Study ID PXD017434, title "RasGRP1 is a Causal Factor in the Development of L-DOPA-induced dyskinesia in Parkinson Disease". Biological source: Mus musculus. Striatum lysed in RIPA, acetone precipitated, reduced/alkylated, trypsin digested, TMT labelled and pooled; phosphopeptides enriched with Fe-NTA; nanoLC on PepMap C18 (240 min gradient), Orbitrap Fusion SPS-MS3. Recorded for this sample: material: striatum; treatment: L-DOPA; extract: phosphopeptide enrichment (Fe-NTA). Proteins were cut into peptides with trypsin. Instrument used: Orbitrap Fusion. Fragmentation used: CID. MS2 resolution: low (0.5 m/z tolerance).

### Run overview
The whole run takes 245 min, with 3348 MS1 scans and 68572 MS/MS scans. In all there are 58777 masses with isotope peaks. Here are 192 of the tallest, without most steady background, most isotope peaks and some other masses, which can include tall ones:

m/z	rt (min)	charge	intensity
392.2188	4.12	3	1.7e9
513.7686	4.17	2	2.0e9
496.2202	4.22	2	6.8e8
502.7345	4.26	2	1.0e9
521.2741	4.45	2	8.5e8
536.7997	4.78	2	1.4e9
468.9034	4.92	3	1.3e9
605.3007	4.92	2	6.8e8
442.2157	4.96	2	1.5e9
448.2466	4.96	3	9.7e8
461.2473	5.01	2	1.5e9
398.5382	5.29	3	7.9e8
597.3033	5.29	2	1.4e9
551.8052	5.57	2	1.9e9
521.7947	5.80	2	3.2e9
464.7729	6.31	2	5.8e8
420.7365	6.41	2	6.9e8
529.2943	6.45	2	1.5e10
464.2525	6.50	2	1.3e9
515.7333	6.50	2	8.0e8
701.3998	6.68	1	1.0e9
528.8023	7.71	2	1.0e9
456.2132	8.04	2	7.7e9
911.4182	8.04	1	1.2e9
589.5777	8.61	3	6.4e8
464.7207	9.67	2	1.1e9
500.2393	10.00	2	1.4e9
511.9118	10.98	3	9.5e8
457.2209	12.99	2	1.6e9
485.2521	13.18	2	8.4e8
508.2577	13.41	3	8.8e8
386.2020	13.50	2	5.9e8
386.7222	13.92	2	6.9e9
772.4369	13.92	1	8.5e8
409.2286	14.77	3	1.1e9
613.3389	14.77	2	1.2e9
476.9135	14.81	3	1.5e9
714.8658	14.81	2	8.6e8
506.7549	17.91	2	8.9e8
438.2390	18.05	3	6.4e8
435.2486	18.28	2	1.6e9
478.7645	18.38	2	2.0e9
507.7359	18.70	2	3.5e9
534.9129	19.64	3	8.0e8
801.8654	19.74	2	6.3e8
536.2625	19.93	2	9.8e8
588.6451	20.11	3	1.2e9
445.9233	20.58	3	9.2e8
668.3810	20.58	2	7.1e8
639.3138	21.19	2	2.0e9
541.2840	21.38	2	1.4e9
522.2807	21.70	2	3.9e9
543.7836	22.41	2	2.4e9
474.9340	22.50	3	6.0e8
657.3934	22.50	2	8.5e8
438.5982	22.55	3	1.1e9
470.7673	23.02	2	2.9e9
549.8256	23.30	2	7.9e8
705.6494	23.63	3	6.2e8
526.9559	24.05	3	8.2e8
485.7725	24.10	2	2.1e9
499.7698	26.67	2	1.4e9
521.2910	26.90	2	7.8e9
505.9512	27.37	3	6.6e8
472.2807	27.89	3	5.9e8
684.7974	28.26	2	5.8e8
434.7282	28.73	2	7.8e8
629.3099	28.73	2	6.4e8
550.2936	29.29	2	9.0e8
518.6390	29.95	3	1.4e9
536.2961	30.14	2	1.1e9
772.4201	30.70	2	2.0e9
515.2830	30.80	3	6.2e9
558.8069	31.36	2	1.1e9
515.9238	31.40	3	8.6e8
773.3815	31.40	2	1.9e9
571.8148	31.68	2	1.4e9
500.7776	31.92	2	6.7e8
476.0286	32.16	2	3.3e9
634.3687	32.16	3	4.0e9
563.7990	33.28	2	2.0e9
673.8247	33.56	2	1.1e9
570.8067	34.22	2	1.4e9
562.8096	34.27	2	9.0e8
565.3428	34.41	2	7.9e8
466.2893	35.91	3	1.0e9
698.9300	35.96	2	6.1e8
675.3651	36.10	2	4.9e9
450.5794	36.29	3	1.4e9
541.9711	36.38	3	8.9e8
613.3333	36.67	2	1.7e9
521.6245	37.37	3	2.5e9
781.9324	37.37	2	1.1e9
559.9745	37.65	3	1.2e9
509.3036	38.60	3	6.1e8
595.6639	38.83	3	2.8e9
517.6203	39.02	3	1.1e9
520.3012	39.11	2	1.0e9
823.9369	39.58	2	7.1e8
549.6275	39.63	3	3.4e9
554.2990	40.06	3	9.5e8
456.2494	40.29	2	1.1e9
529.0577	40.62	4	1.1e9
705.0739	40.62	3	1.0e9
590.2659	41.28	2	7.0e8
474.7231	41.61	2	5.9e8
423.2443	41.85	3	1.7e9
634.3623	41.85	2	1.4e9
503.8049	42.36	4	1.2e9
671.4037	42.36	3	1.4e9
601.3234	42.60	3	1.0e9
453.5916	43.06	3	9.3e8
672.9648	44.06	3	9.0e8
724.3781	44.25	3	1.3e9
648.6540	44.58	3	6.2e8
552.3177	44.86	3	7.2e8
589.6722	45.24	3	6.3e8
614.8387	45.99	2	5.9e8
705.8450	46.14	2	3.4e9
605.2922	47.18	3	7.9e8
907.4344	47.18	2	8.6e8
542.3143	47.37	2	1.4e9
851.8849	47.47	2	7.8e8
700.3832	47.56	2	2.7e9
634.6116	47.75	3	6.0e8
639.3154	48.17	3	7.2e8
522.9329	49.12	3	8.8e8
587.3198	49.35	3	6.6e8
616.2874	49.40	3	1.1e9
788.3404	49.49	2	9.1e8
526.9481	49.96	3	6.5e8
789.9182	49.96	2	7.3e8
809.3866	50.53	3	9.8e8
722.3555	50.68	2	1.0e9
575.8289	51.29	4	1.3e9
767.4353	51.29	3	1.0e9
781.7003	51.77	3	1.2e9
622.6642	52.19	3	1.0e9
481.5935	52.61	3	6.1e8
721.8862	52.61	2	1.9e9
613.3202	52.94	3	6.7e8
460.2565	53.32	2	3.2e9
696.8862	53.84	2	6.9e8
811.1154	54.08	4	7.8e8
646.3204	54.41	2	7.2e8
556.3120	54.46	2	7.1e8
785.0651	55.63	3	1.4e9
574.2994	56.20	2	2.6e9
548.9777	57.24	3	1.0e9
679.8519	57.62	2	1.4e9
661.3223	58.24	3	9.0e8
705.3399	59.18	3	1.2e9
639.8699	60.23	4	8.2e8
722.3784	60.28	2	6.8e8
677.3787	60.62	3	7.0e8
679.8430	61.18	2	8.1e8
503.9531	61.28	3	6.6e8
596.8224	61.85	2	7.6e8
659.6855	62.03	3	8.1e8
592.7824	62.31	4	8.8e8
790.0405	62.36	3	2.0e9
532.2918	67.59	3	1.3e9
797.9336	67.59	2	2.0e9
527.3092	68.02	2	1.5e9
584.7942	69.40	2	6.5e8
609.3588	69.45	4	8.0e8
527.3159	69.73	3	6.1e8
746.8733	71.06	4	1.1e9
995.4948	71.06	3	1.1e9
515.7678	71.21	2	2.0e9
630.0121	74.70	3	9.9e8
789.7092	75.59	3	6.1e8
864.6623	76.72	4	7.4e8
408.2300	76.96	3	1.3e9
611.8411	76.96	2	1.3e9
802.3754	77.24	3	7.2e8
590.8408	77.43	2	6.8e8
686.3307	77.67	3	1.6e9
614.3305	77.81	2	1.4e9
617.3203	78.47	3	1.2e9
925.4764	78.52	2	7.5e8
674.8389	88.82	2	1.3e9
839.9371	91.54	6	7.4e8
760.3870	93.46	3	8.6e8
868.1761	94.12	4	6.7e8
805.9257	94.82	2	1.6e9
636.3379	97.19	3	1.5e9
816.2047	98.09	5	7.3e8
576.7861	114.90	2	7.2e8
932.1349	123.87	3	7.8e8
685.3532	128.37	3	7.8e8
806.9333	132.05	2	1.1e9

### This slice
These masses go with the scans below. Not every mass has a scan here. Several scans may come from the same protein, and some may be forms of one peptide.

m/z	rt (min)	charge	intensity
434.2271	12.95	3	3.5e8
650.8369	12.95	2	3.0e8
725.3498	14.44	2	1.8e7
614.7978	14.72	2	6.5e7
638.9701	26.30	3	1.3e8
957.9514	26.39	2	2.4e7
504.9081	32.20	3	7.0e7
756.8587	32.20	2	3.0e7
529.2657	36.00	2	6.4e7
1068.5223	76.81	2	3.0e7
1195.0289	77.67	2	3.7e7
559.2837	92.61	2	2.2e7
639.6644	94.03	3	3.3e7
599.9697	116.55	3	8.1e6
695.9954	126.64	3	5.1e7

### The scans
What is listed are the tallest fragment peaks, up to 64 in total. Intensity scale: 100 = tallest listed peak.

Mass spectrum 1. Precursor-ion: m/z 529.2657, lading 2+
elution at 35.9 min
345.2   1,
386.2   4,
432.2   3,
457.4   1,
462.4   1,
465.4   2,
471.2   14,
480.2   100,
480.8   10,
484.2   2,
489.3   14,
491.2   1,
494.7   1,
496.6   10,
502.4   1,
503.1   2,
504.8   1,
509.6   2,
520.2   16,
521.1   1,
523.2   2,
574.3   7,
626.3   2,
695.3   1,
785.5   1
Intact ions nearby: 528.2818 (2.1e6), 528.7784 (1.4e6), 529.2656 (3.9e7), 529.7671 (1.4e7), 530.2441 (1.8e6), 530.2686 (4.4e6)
Peptide matches: {"[+229.1629]-SS[+79.9663]AASLGR": "60%", "[+229.1629]-S[+79.9663]SAASLGR": "40%"}
The site of the modification is ambiguous.
Protein: Arf-GAP with GTPase, ANK repeat and PH domain-containing protein 2 (Agap2, Q3UHD9)
Peak identities (best match): p-H3PO4^2+ = 480.2, p-H2O^2+ = 520.2, y(6) = 574.3, b(2)-H3PO4 = 386.2, y(4) = 432.2, b(4) = 626.3

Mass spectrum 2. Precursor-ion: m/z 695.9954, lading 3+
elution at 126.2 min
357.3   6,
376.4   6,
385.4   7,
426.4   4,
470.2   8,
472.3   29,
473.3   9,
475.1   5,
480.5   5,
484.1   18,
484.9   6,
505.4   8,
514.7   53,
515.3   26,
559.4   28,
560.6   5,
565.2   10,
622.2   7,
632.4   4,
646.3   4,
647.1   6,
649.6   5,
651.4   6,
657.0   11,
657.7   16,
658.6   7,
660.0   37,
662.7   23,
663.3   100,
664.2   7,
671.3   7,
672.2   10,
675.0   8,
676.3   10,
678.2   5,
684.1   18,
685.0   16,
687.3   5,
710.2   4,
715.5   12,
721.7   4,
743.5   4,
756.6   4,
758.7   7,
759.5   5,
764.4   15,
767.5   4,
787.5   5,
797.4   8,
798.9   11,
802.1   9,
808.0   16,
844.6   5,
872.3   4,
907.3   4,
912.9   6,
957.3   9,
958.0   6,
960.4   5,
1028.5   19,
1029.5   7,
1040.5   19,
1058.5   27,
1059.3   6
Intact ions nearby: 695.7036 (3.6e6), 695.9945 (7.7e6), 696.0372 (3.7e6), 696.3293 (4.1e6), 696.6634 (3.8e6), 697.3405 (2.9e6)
Peptide matches: {"[+229.1629]-ALS[+79.9663]TDC[+57.0215]TPSGDLSPLSR": "60%", "[+229.1629]-ALST[+79.9663]DC[+57.0215]TPSGDLSPLSR": "35%"}
The site of the modification is ambiguous.
Protein: Arf-GAP with GTPase, ANK repeat and PH domain-containing protein 2 (Agap2, Q3UHD9)
Peak identities (best match): p-H3PO4^3+ = 663.3, y(10)^2+ = 514.7, y(4) = 472.3, y(5) = 559.4, b(7) = 1058.5, b(7)-H2O = 1040.5, y(10) = 1028.5, b(13)^2+ = 808.0, b(12)^2+ = 764.4, b(12)-H3PO4^2+ = 715.5, b(13)-H2O^2+ = 798.9, y(11)^2+ = 565.2, y(6) = 672.2, y(4) iso1 = 473.3, b(6) = 957.3, b(5) = 797.4, y(10) iso1 = 1029.5, b(7) iso1 = 1059.3, b(7)-H3PO4 = 960.4, y(7) = 787.5

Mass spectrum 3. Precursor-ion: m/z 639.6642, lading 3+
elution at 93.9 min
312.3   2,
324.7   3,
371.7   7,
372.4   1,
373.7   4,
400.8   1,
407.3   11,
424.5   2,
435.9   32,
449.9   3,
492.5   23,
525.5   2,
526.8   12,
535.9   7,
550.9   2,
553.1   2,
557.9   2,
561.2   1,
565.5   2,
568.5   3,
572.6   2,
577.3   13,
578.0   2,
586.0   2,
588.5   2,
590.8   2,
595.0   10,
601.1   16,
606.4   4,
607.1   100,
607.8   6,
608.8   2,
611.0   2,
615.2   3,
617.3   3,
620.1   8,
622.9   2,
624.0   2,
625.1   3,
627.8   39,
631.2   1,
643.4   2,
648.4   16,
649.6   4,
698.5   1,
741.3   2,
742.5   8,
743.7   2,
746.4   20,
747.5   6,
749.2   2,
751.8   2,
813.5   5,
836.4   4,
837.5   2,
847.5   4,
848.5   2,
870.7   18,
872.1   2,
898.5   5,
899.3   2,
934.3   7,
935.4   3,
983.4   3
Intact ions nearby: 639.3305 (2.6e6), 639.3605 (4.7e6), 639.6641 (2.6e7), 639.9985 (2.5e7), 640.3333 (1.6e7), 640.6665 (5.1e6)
Peptide matches: {"[+229.1629]-AEAAAVAGLSTPGS[+79.9663]LHR": "95%"}
Protein: Arf-GAP with GTPase, ANK repeat and PH domain-containing protein 2 (Agap2, Q3UHD9)
Peak identities: p-H3PO4^3+ = 607.1, b(8)^2+ = 435.9, b(9)^2+ = 492.5, y(6) = 746.4, b(8) = 870.7, y(6)-H3PO4 = 648.4, b(11)-H2O^2+ = 577.3, b(10)-H2O^2+ = 526.8, y(3)-H2O or b(7)^2+ = 407.3, b(6) = 742.5, y(8) = 934.3, b(10)^2+ = 535.9, y(6) iso1 = 747.5, b(7) = 813.5, y(6)-H3PO4 iso1 = 649.6, y(8)-H3PO4 = 836.4, y(7) = 847.5, y(8) iso1 = 935.4, y(6)-H3PO4^2+ = 324.7, b(16)^2+ = 872.1, b(5) = 643.4, y(8)-H3PO4 iso1 = 837.5, y(7) iso1 = 848.5

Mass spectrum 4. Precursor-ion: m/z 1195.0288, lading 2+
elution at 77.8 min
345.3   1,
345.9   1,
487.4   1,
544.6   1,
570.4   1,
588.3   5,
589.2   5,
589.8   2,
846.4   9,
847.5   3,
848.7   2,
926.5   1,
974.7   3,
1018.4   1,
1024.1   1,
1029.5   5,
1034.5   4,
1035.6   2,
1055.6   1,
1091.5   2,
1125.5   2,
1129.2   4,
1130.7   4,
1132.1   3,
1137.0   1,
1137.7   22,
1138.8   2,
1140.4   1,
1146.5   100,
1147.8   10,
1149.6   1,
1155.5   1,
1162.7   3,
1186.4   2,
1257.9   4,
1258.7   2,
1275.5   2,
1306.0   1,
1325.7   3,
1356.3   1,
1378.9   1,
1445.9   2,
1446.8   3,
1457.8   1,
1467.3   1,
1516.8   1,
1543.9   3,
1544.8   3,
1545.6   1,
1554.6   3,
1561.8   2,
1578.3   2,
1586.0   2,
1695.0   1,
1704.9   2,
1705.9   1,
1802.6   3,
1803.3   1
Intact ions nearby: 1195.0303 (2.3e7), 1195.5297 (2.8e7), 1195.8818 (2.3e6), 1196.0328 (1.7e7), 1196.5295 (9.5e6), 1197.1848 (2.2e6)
Peptide matches: {"[+229.1629]-DSGLEDGRES[+79.9663]PSFDTPSQR": "70%", "[+229.1629]-DSGLEDGRESPS[+79.9663]FDTPSQR": "10%", "[+229.1629]-DSGLEDGRESPSFDT[+79.9663]PSQR": "5%", "other": "15%"}
The site of the modification is ambiguous.
Protein: Sodium-driven chloride bicarbonate exchanger (Slc4a10, Q5DTL9)
Peak identities (best match): p-H3PO4^2+ = 1146.5, b(6) = 846.4, y(5) = 588.3, y(9) = 1034.5, y(16)-H3PO4 = 1802.6, b(6) iso1 = 847.5, y(13) = 1543.9, y(13)-H3PO4 = 1445.9, y(9) iso1 = 1035.6

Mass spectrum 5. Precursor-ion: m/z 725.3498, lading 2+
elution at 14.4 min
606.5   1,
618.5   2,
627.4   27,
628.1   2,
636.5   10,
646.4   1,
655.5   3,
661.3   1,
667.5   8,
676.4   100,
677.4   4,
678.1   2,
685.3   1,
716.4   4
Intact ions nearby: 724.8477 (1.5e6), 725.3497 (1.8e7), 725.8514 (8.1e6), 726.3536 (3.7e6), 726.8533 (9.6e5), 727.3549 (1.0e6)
Peptide matches: {"[+229.1629]-RRS[+79.9663]SAAS[+79.9663]LGR": "20%", "[+229.1629]-RRSS[+79.9663]AAS[+79.9663]LGR": "20%", "[+229.1629]-RRS[+79.9663]S[+79.9663]AASLGR": "15%", "other": "45%"}
The site of the modification is ambiguous.
Protein: Arf-GAP with GTPase, ANK repeat and PH domain-containing protein 2 (Agap2, Q3UHD9), if the peptide is right
Peak identities (best match): p-H3PO4^2+ = 676.4, p-H2O^2+ = 716.4

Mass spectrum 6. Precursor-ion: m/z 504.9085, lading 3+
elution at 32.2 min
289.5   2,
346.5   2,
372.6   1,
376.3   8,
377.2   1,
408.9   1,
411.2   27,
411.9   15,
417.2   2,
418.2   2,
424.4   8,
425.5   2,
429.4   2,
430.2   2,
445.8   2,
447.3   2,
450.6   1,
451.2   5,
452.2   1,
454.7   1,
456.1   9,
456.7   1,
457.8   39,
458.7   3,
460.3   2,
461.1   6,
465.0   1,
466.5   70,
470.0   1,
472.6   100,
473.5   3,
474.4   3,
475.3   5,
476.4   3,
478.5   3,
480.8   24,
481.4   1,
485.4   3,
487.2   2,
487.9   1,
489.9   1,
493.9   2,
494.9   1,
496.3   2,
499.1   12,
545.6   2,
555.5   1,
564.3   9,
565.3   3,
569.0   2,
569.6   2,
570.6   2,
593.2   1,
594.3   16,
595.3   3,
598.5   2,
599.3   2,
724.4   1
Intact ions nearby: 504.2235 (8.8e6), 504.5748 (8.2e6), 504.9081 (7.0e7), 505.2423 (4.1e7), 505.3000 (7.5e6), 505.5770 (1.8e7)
Peptide matches: {"[+229.1629]-GHTS[+79.9663]PC[+57.0215]GMK[+229.1629]": "95%"}
Protein: Sodium-driven chloride bicarbonate exchanger (Slc4a10, Q5DTL9)
Peak identities: p-H3PO4^3+ = 472.6, b(6)-H2O^2+ = 466.5, y(5)^2+ = 411.2, b(4)-H3PO4 = 594.3, p-H2O^3+ = 499.1, y(3) = 564.3, y(1) = 376.3, b(2) = 424.4, b(6)^2+ = 475.3, y(3) iso1 = 565.3, b(4)-H3PO4 iso1 = 595.3, y(7)-H3PO4^2+ = 496.3, y(6)-H3PO4^2+ = 445.8, b(2) iso1 = 425.5, y(1) iso1 = 377.2

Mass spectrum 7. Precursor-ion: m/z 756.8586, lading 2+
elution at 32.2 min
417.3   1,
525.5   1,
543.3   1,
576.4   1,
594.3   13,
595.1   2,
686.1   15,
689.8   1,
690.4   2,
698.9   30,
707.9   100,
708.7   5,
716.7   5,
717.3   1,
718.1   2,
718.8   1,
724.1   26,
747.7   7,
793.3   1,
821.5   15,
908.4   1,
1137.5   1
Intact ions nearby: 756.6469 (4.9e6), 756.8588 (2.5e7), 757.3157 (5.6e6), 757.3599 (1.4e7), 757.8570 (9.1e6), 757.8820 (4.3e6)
Peptide matches: {"[+229.1629]-GHTS[+79.9663]PC[+57.0215]GMK[+229.1629]": "95%"}
Protein: Sodium-driven chloride bicarbonate exchanger (Slc4a10, Q5DTL9)
Peak identities: p-H3PO4^2+ = 707.9, y(4) = 724.1, y(5) = 821.5, b(4)-H3PO4 = 594.3, p-H2O^2+ = 747.7, b(8) = 1137.5, b(7)-H3PO4 = 908.4

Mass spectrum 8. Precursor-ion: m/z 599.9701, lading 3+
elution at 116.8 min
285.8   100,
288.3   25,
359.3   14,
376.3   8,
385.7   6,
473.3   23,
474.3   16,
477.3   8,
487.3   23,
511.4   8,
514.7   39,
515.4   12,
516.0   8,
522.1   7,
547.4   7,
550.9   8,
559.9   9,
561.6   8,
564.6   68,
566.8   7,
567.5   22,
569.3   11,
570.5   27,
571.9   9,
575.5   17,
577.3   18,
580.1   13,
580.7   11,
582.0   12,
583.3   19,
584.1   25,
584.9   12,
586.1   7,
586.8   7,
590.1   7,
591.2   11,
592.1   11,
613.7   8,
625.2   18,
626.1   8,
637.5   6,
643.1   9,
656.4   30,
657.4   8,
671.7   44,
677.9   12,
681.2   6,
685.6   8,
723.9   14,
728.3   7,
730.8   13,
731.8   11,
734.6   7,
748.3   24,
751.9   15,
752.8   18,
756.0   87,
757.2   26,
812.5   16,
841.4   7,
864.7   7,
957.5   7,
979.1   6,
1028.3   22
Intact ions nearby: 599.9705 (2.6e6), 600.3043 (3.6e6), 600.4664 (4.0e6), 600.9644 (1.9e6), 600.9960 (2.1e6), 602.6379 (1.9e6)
Peptide matches: {"[+229.1629]-TDSQS[+79.9663]EAVAIQAIR": "50%", "[+229.1629]-TDS[+79.9663]QSEAVAIQAIR": "35%", "[+229.1629]-T[+79.9663]DSQSEAVAIQAIR": "10%"}
The site of the modification is ambiguous.
Protein: Arf-GAP with GTPase, ANK repeat and PH domain-containing protein 2 (Agap2, Q3UHD9)
Peak identities (best match): b(12)^2+ = 756.0, b(8)^2+ = 564.6, b(11)-H3PO4^2+ = 671.7, b(7)^2+ = 514.7, b(10)^2+ = 656.4, y(2) = 288.3, y(4) = 487.3, p-H3PO4^3+ = 567.5, b(13)^2+ = 812.5, y(3) = 359.3, y(10)^2+ = 569.3, y(13)-H3PO4^2+ = 685.6, b(9)-H3PO4^2+ = 550.9, b(6) = 957.5, y(13)^2+ = 734.6, y(8) = 841.4, y(7)^2+ = 385.7

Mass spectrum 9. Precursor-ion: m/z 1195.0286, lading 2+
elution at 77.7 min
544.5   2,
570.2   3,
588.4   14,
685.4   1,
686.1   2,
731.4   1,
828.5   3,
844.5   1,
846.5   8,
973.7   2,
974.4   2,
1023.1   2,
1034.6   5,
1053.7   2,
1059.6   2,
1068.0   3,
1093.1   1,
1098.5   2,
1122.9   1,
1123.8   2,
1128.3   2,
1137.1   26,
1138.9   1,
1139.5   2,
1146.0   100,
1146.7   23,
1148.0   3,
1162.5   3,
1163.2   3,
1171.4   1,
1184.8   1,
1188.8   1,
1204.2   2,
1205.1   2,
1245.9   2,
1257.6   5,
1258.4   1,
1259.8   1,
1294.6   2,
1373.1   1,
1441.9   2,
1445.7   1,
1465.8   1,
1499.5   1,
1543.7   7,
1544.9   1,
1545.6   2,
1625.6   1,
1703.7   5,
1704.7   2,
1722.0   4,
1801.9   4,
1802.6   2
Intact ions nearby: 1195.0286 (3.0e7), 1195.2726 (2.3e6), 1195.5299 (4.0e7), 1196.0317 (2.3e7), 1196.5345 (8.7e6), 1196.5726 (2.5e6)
Peptide matches: {"[+229.1629]-DSGLEDGRES[+79.9663]PSFDTPSQR": "98%"}
Protein: Sodium-driven chloride bicarbonate exchanger (Slc4a10, Q5DTL9)
Peak identities: p-H3PO4^2+ = 1146.0, y(5) = 588.4, b(6) = 846.5, y(13) = 1543.7, y(9) = 1034.6, b(10)-H3PO4 = 1257.6, b(14) = 1801.9, b(6)-H2O = 828.5, b(8) = 1059.6, y(13) iso1 = 1544.9, y(13)-H3PO4 = 1445.7

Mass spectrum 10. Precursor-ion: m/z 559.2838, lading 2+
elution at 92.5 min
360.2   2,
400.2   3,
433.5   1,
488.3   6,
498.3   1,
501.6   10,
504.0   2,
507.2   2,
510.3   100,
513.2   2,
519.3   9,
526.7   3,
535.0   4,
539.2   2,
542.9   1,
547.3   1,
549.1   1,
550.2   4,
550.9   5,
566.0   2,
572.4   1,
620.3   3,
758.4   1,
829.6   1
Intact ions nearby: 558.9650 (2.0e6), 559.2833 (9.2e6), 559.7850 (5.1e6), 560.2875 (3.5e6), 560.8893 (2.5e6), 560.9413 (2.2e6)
Peptide matches: {"[+229.1629]-TS[+79.9663]LFANR": "65%", "[+229.1629]-T[+79.9663]SLFANR": "35%"}
The site of the modification is ambiguous.
Protein: Arf-GAP with GTPase, ANK repeat and PH domain-containing protein 2 (Agap2, Q3UHD9)
Peak identities (best match): p-H3PO4^2+ = 510.3, p-H2O^2+ = 550.2, y(5) = 620.3, b(2)-H3PO4 = 400.2, b(3)-H3PO4 = 513.2

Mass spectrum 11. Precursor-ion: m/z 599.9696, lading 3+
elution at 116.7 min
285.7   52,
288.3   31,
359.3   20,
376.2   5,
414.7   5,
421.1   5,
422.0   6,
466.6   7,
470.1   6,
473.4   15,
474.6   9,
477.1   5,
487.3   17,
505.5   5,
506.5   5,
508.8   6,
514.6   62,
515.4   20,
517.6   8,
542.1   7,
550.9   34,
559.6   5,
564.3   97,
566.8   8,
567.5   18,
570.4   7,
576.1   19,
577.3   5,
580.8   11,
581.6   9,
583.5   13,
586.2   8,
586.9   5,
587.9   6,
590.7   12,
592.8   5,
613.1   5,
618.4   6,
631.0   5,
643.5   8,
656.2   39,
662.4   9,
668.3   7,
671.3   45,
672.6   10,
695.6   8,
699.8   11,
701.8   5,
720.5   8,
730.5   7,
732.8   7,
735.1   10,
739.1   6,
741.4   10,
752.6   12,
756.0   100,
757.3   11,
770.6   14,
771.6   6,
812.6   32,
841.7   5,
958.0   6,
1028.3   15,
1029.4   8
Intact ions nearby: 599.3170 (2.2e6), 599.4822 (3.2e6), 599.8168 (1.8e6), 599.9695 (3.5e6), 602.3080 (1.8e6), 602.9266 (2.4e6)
Peptide matches: {"[+229.1629]-TDS[+79.9663]QSEAVAIQAIR": "45%", "[+229.1629]-T[+79.9663]DSQSEAVAIQAIR": "40%", "[+229.1629]-TDSQS[+79.9663]EAVAIQAIR": "15%"}
The site of the modification is ambiguous.
Protein: Arf-GAP with GTPase, ANK repeat and PH domain-containing protein 2 (Agap2, Q3UHD9)
Peak identities (best match): b(12)^2+ = 756.0, b(8)^2+ = 564.3, b(7)^2+ = 514.6, y(6) or b(11)-H3PO4^2+ = 671.3, b(10)^2+ = 656.2, b(9)-H3PO4^2+ = 550.9, b(13)^2+ = 812.6, y(2) = 288.3, y(3) = 359.3, p-H3PO4^3+ = 567.5, y(4) = 487.3, b(7) = 1028.3, y(7) = 770.6, y(5)-NH3 = 583.5, b(4) = 741.4, b(7) iso1 = 1029.4, b(11)^2+ = 720.5, b(4)-H3PO4 = 643.5, b(5)-H3PO4 = 730.5, y(7) iso1 = 771.6

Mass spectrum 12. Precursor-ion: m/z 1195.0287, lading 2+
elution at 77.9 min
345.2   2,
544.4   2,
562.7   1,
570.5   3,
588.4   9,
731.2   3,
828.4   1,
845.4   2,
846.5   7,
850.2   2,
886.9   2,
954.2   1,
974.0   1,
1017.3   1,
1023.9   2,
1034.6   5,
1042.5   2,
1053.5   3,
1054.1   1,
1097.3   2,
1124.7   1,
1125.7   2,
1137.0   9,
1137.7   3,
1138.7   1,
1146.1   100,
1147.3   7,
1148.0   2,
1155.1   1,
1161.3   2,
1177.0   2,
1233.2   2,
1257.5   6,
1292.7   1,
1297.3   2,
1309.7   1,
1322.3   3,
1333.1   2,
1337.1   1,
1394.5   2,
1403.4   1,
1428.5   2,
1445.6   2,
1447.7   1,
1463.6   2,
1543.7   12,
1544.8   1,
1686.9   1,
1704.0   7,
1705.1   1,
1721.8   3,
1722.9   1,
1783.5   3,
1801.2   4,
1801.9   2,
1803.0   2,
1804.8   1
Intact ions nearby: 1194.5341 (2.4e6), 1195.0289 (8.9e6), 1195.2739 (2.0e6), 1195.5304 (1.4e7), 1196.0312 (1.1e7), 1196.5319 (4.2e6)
The same precursor as scan 9 and at about the same time. The peaks in common include that scan's b(6), y(5), y(9) and y(13).
Peptide matches: {"[+229.1629]-DSGLEDGRES[+79.9663]PSFDTPSQR": "98%"}
Protein: Sodium-driven chloride bicarbonate exchanger (Slc4a10, Q5DTL9)
Peak identities: p-H3PO4^2+ = 1146.1, y(13) = 1543.7, y(5) = 588.4, b(14)-H3PO4 = 1704.0, b(6) = 846.5, b(10)-H3PO4 = 1257.5, y(9) = 1034.6, y(5)-H2O = 570.5, b(5) = 731.2, y(13)-H3PO4 = 1445.6, y(15)-H3PO4^2+ = 845.4, y(16)-H3PO4 = 1803.0, y(13) iso1 = 1544.8, b(14)-H3PO4 iso1 = 1705.1

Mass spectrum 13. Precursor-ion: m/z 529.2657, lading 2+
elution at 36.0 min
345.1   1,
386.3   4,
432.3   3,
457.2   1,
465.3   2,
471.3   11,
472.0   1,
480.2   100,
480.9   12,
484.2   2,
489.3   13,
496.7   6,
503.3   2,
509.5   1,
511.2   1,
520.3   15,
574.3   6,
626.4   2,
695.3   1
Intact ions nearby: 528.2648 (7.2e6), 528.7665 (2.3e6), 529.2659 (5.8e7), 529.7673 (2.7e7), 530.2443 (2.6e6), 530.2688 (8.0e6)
Peptide matches: {"[+229.1629]-SS[+79.9663]AASLGR": "60%", "[+229.1629]-S[+79.9663]SAASLGR": "35%"}
The site of the modification is ambiguous.
Protein: Arf-GAP with GTPase, ANK repeat and PH domain-containing protein 2 (Agap2, Q3UHD9)
Peak identities (best match): p-H3PO4^2+ = 480.2, p-H2O^2+ = 520.3, y(6) = 574.3, b(2)-H3PO4 = 386.3, y(4) = 432.3, b(2) = 484.2, y(5) = 503.3, b(3)-H3PO4 = 457.2

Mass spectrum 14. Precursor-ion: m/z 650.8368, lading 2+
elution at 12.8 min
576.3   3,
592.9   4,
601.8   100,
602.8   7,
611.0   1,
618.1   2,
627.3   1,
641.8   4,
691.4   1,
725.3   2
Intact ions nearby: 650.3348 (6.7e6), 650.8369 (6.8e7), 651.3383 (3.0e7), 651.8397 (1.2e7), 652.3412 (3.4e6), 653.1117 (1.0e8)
Peptide matches: {"[+229.1629]-RGS[+79.9663]DAEK[+229.1629]": "90%"}
Protein: Arf-GAP with GTPase, ANK repeat and PH domain-containing protein 2 (Agap2, Q3UHD9)
Peak identities: p-H3PO4^2+ = 601.8, p-H2O^2+ = 641.8, y(3) = 576.3, b(4)-H3PO4 = 627.3

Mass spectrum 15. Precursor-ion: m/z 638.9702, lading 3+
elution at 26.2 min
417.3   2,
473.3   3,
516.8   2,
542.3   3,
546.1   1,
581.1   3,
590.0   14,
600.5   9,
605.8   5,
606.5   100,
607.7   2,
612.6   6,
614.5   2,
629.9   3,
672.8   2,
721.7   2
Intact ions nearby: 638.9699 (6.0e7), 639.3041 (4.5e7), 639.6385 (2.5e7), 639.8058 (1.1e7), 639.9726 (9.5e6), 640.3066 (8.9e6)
Peptide matches: {"[+229.1629]-GADS[+79.9663]GGEK[+229.1629]EEGANR": "90%"}
Protein: Protein PBDC1 (Pbdc1, Q9D0B6)
Peak identities: p-H3PO4^3+ = 606.5, b(4)-H3PO4 = 542.3, b(3) = 473.3, y(4) = 417.3

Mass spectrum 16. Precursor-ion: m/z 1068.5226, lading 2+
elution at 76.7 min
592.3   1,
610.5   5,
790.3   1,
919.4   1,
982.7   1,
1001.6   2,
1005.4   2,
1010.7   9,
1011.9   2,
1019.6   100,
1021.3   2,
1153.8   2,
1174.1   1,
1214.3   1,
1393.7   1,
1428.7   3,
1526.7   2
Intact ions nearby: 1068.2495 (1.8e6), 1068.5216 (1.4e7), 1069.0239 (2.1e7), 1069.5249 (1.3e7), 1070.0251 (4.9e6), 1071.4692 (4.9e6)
Peptide matches: {"[+229.1629]-NDVSRENST[+79.9663]VDFSK[+229.1629]": "60%", "[+229.1629]-NDVSRENS[+79.9663]TVDFSK[+229.1629]": "15%", "[+229.1629]-NDVS[+79.9663]RENSTVDFSK[+229.1629]": "10%"}
The site of the modification is ambiguous.
Protein: Sodium-driven chloride bicarbonate exchanger (Slc4a10, Q5DTL9)
Peak identities (best match): p-H3PO4^2+ = 1019.6, y(3) = 610.5, b(11)-H3PO4 = 1428.7, y(6) = 1005.4, b(11) = 1526.7

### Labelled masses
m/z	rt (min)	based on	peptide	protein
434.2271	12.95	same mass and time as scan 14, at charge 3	[+229.1629]-RGS[+79.9663]DAEK[+229.1629]	Agap2
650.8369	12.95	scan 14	[+229.1629]-RGS[+79.9663]DAEK[+229.1629]	Agap2
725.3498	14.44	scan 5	[+229.1629]-RRS[+79.9663]SAAS[+79.9663]LGR (only a guess)	Agap2, if the peptide is right
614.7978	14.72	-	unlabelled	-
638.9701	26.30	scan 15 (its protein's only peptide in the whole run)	[+229.1629]-GADS[+79.9663]GGEK[+229.1629]EEGANR	Pbdc1 (rests on one peptide)
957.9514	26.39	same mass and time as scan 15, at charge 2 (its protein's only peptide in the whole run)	[+229.1629]-GADS[+79.9663]GGEK[+229.1629]EEGANR	Pbdc1 (rests on one peptide)
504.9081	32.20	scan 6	[+229.1629]-GHTS[+79.9663]PC[+57.0215]GMK[+229.1629]	Slc4a10
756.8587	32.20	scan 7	[+229.1629]-GHTS[+79.9663]PC[+57.0215]GMK[+229.1629]	Slc4a10
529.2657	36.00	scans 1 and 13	[+229.1629]-SS[+79.9663]AASLGR (site uncertain)	Agap2
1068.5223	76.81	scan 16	[+229.1629]-NDVSRENST[+79.9663]VDFSK[+229.1629] (site uncertain)	Slc4a10
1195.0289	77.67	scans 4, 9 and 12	[+229.1629]-DSGLEDGRES[+79.9663]PSFDTPSQR	Slc4a10
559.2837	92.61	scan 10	[+229.1629]-TS[+79.9663]LFANR (site uncertain)	Agap2
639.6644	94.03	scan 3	[+229.1629]-AEAAAVAGLSTPGS[+79.9663]LHR	Agap2
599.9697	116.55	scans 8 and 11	[+229.1629]-TDSQS[+79.9663]EAVAIQAIR (site uncertain)	Agap2
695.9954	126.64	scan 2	[+229.1629]-ALS[+79.9663]TDC[+57.0215]TPSGDLSPLSR (site uncertain)	Agap2

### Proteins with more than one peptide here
- Scans 1, 2, 3, 8, 10, 11, 13 and 14: 6 peptides of Arf-GAP with GTPase, ANK repeat and PH domain-containing protein 2 (Agap2, Q3UHD9). These scans cover residues 619-635, 641-654, 800-816, 919-932 and 1171-1178 of its 1186 residues. Scan 5 may belong here too.
- Scans 4, 6, 7, 9, 12 and 16: 3 peptides of Sodium-driven chloride bicarbonate exchanger (Slc4a10, Q5DTL9). These scans cover residues 80-98, 273-286 and 294-302 of its 1118 residues.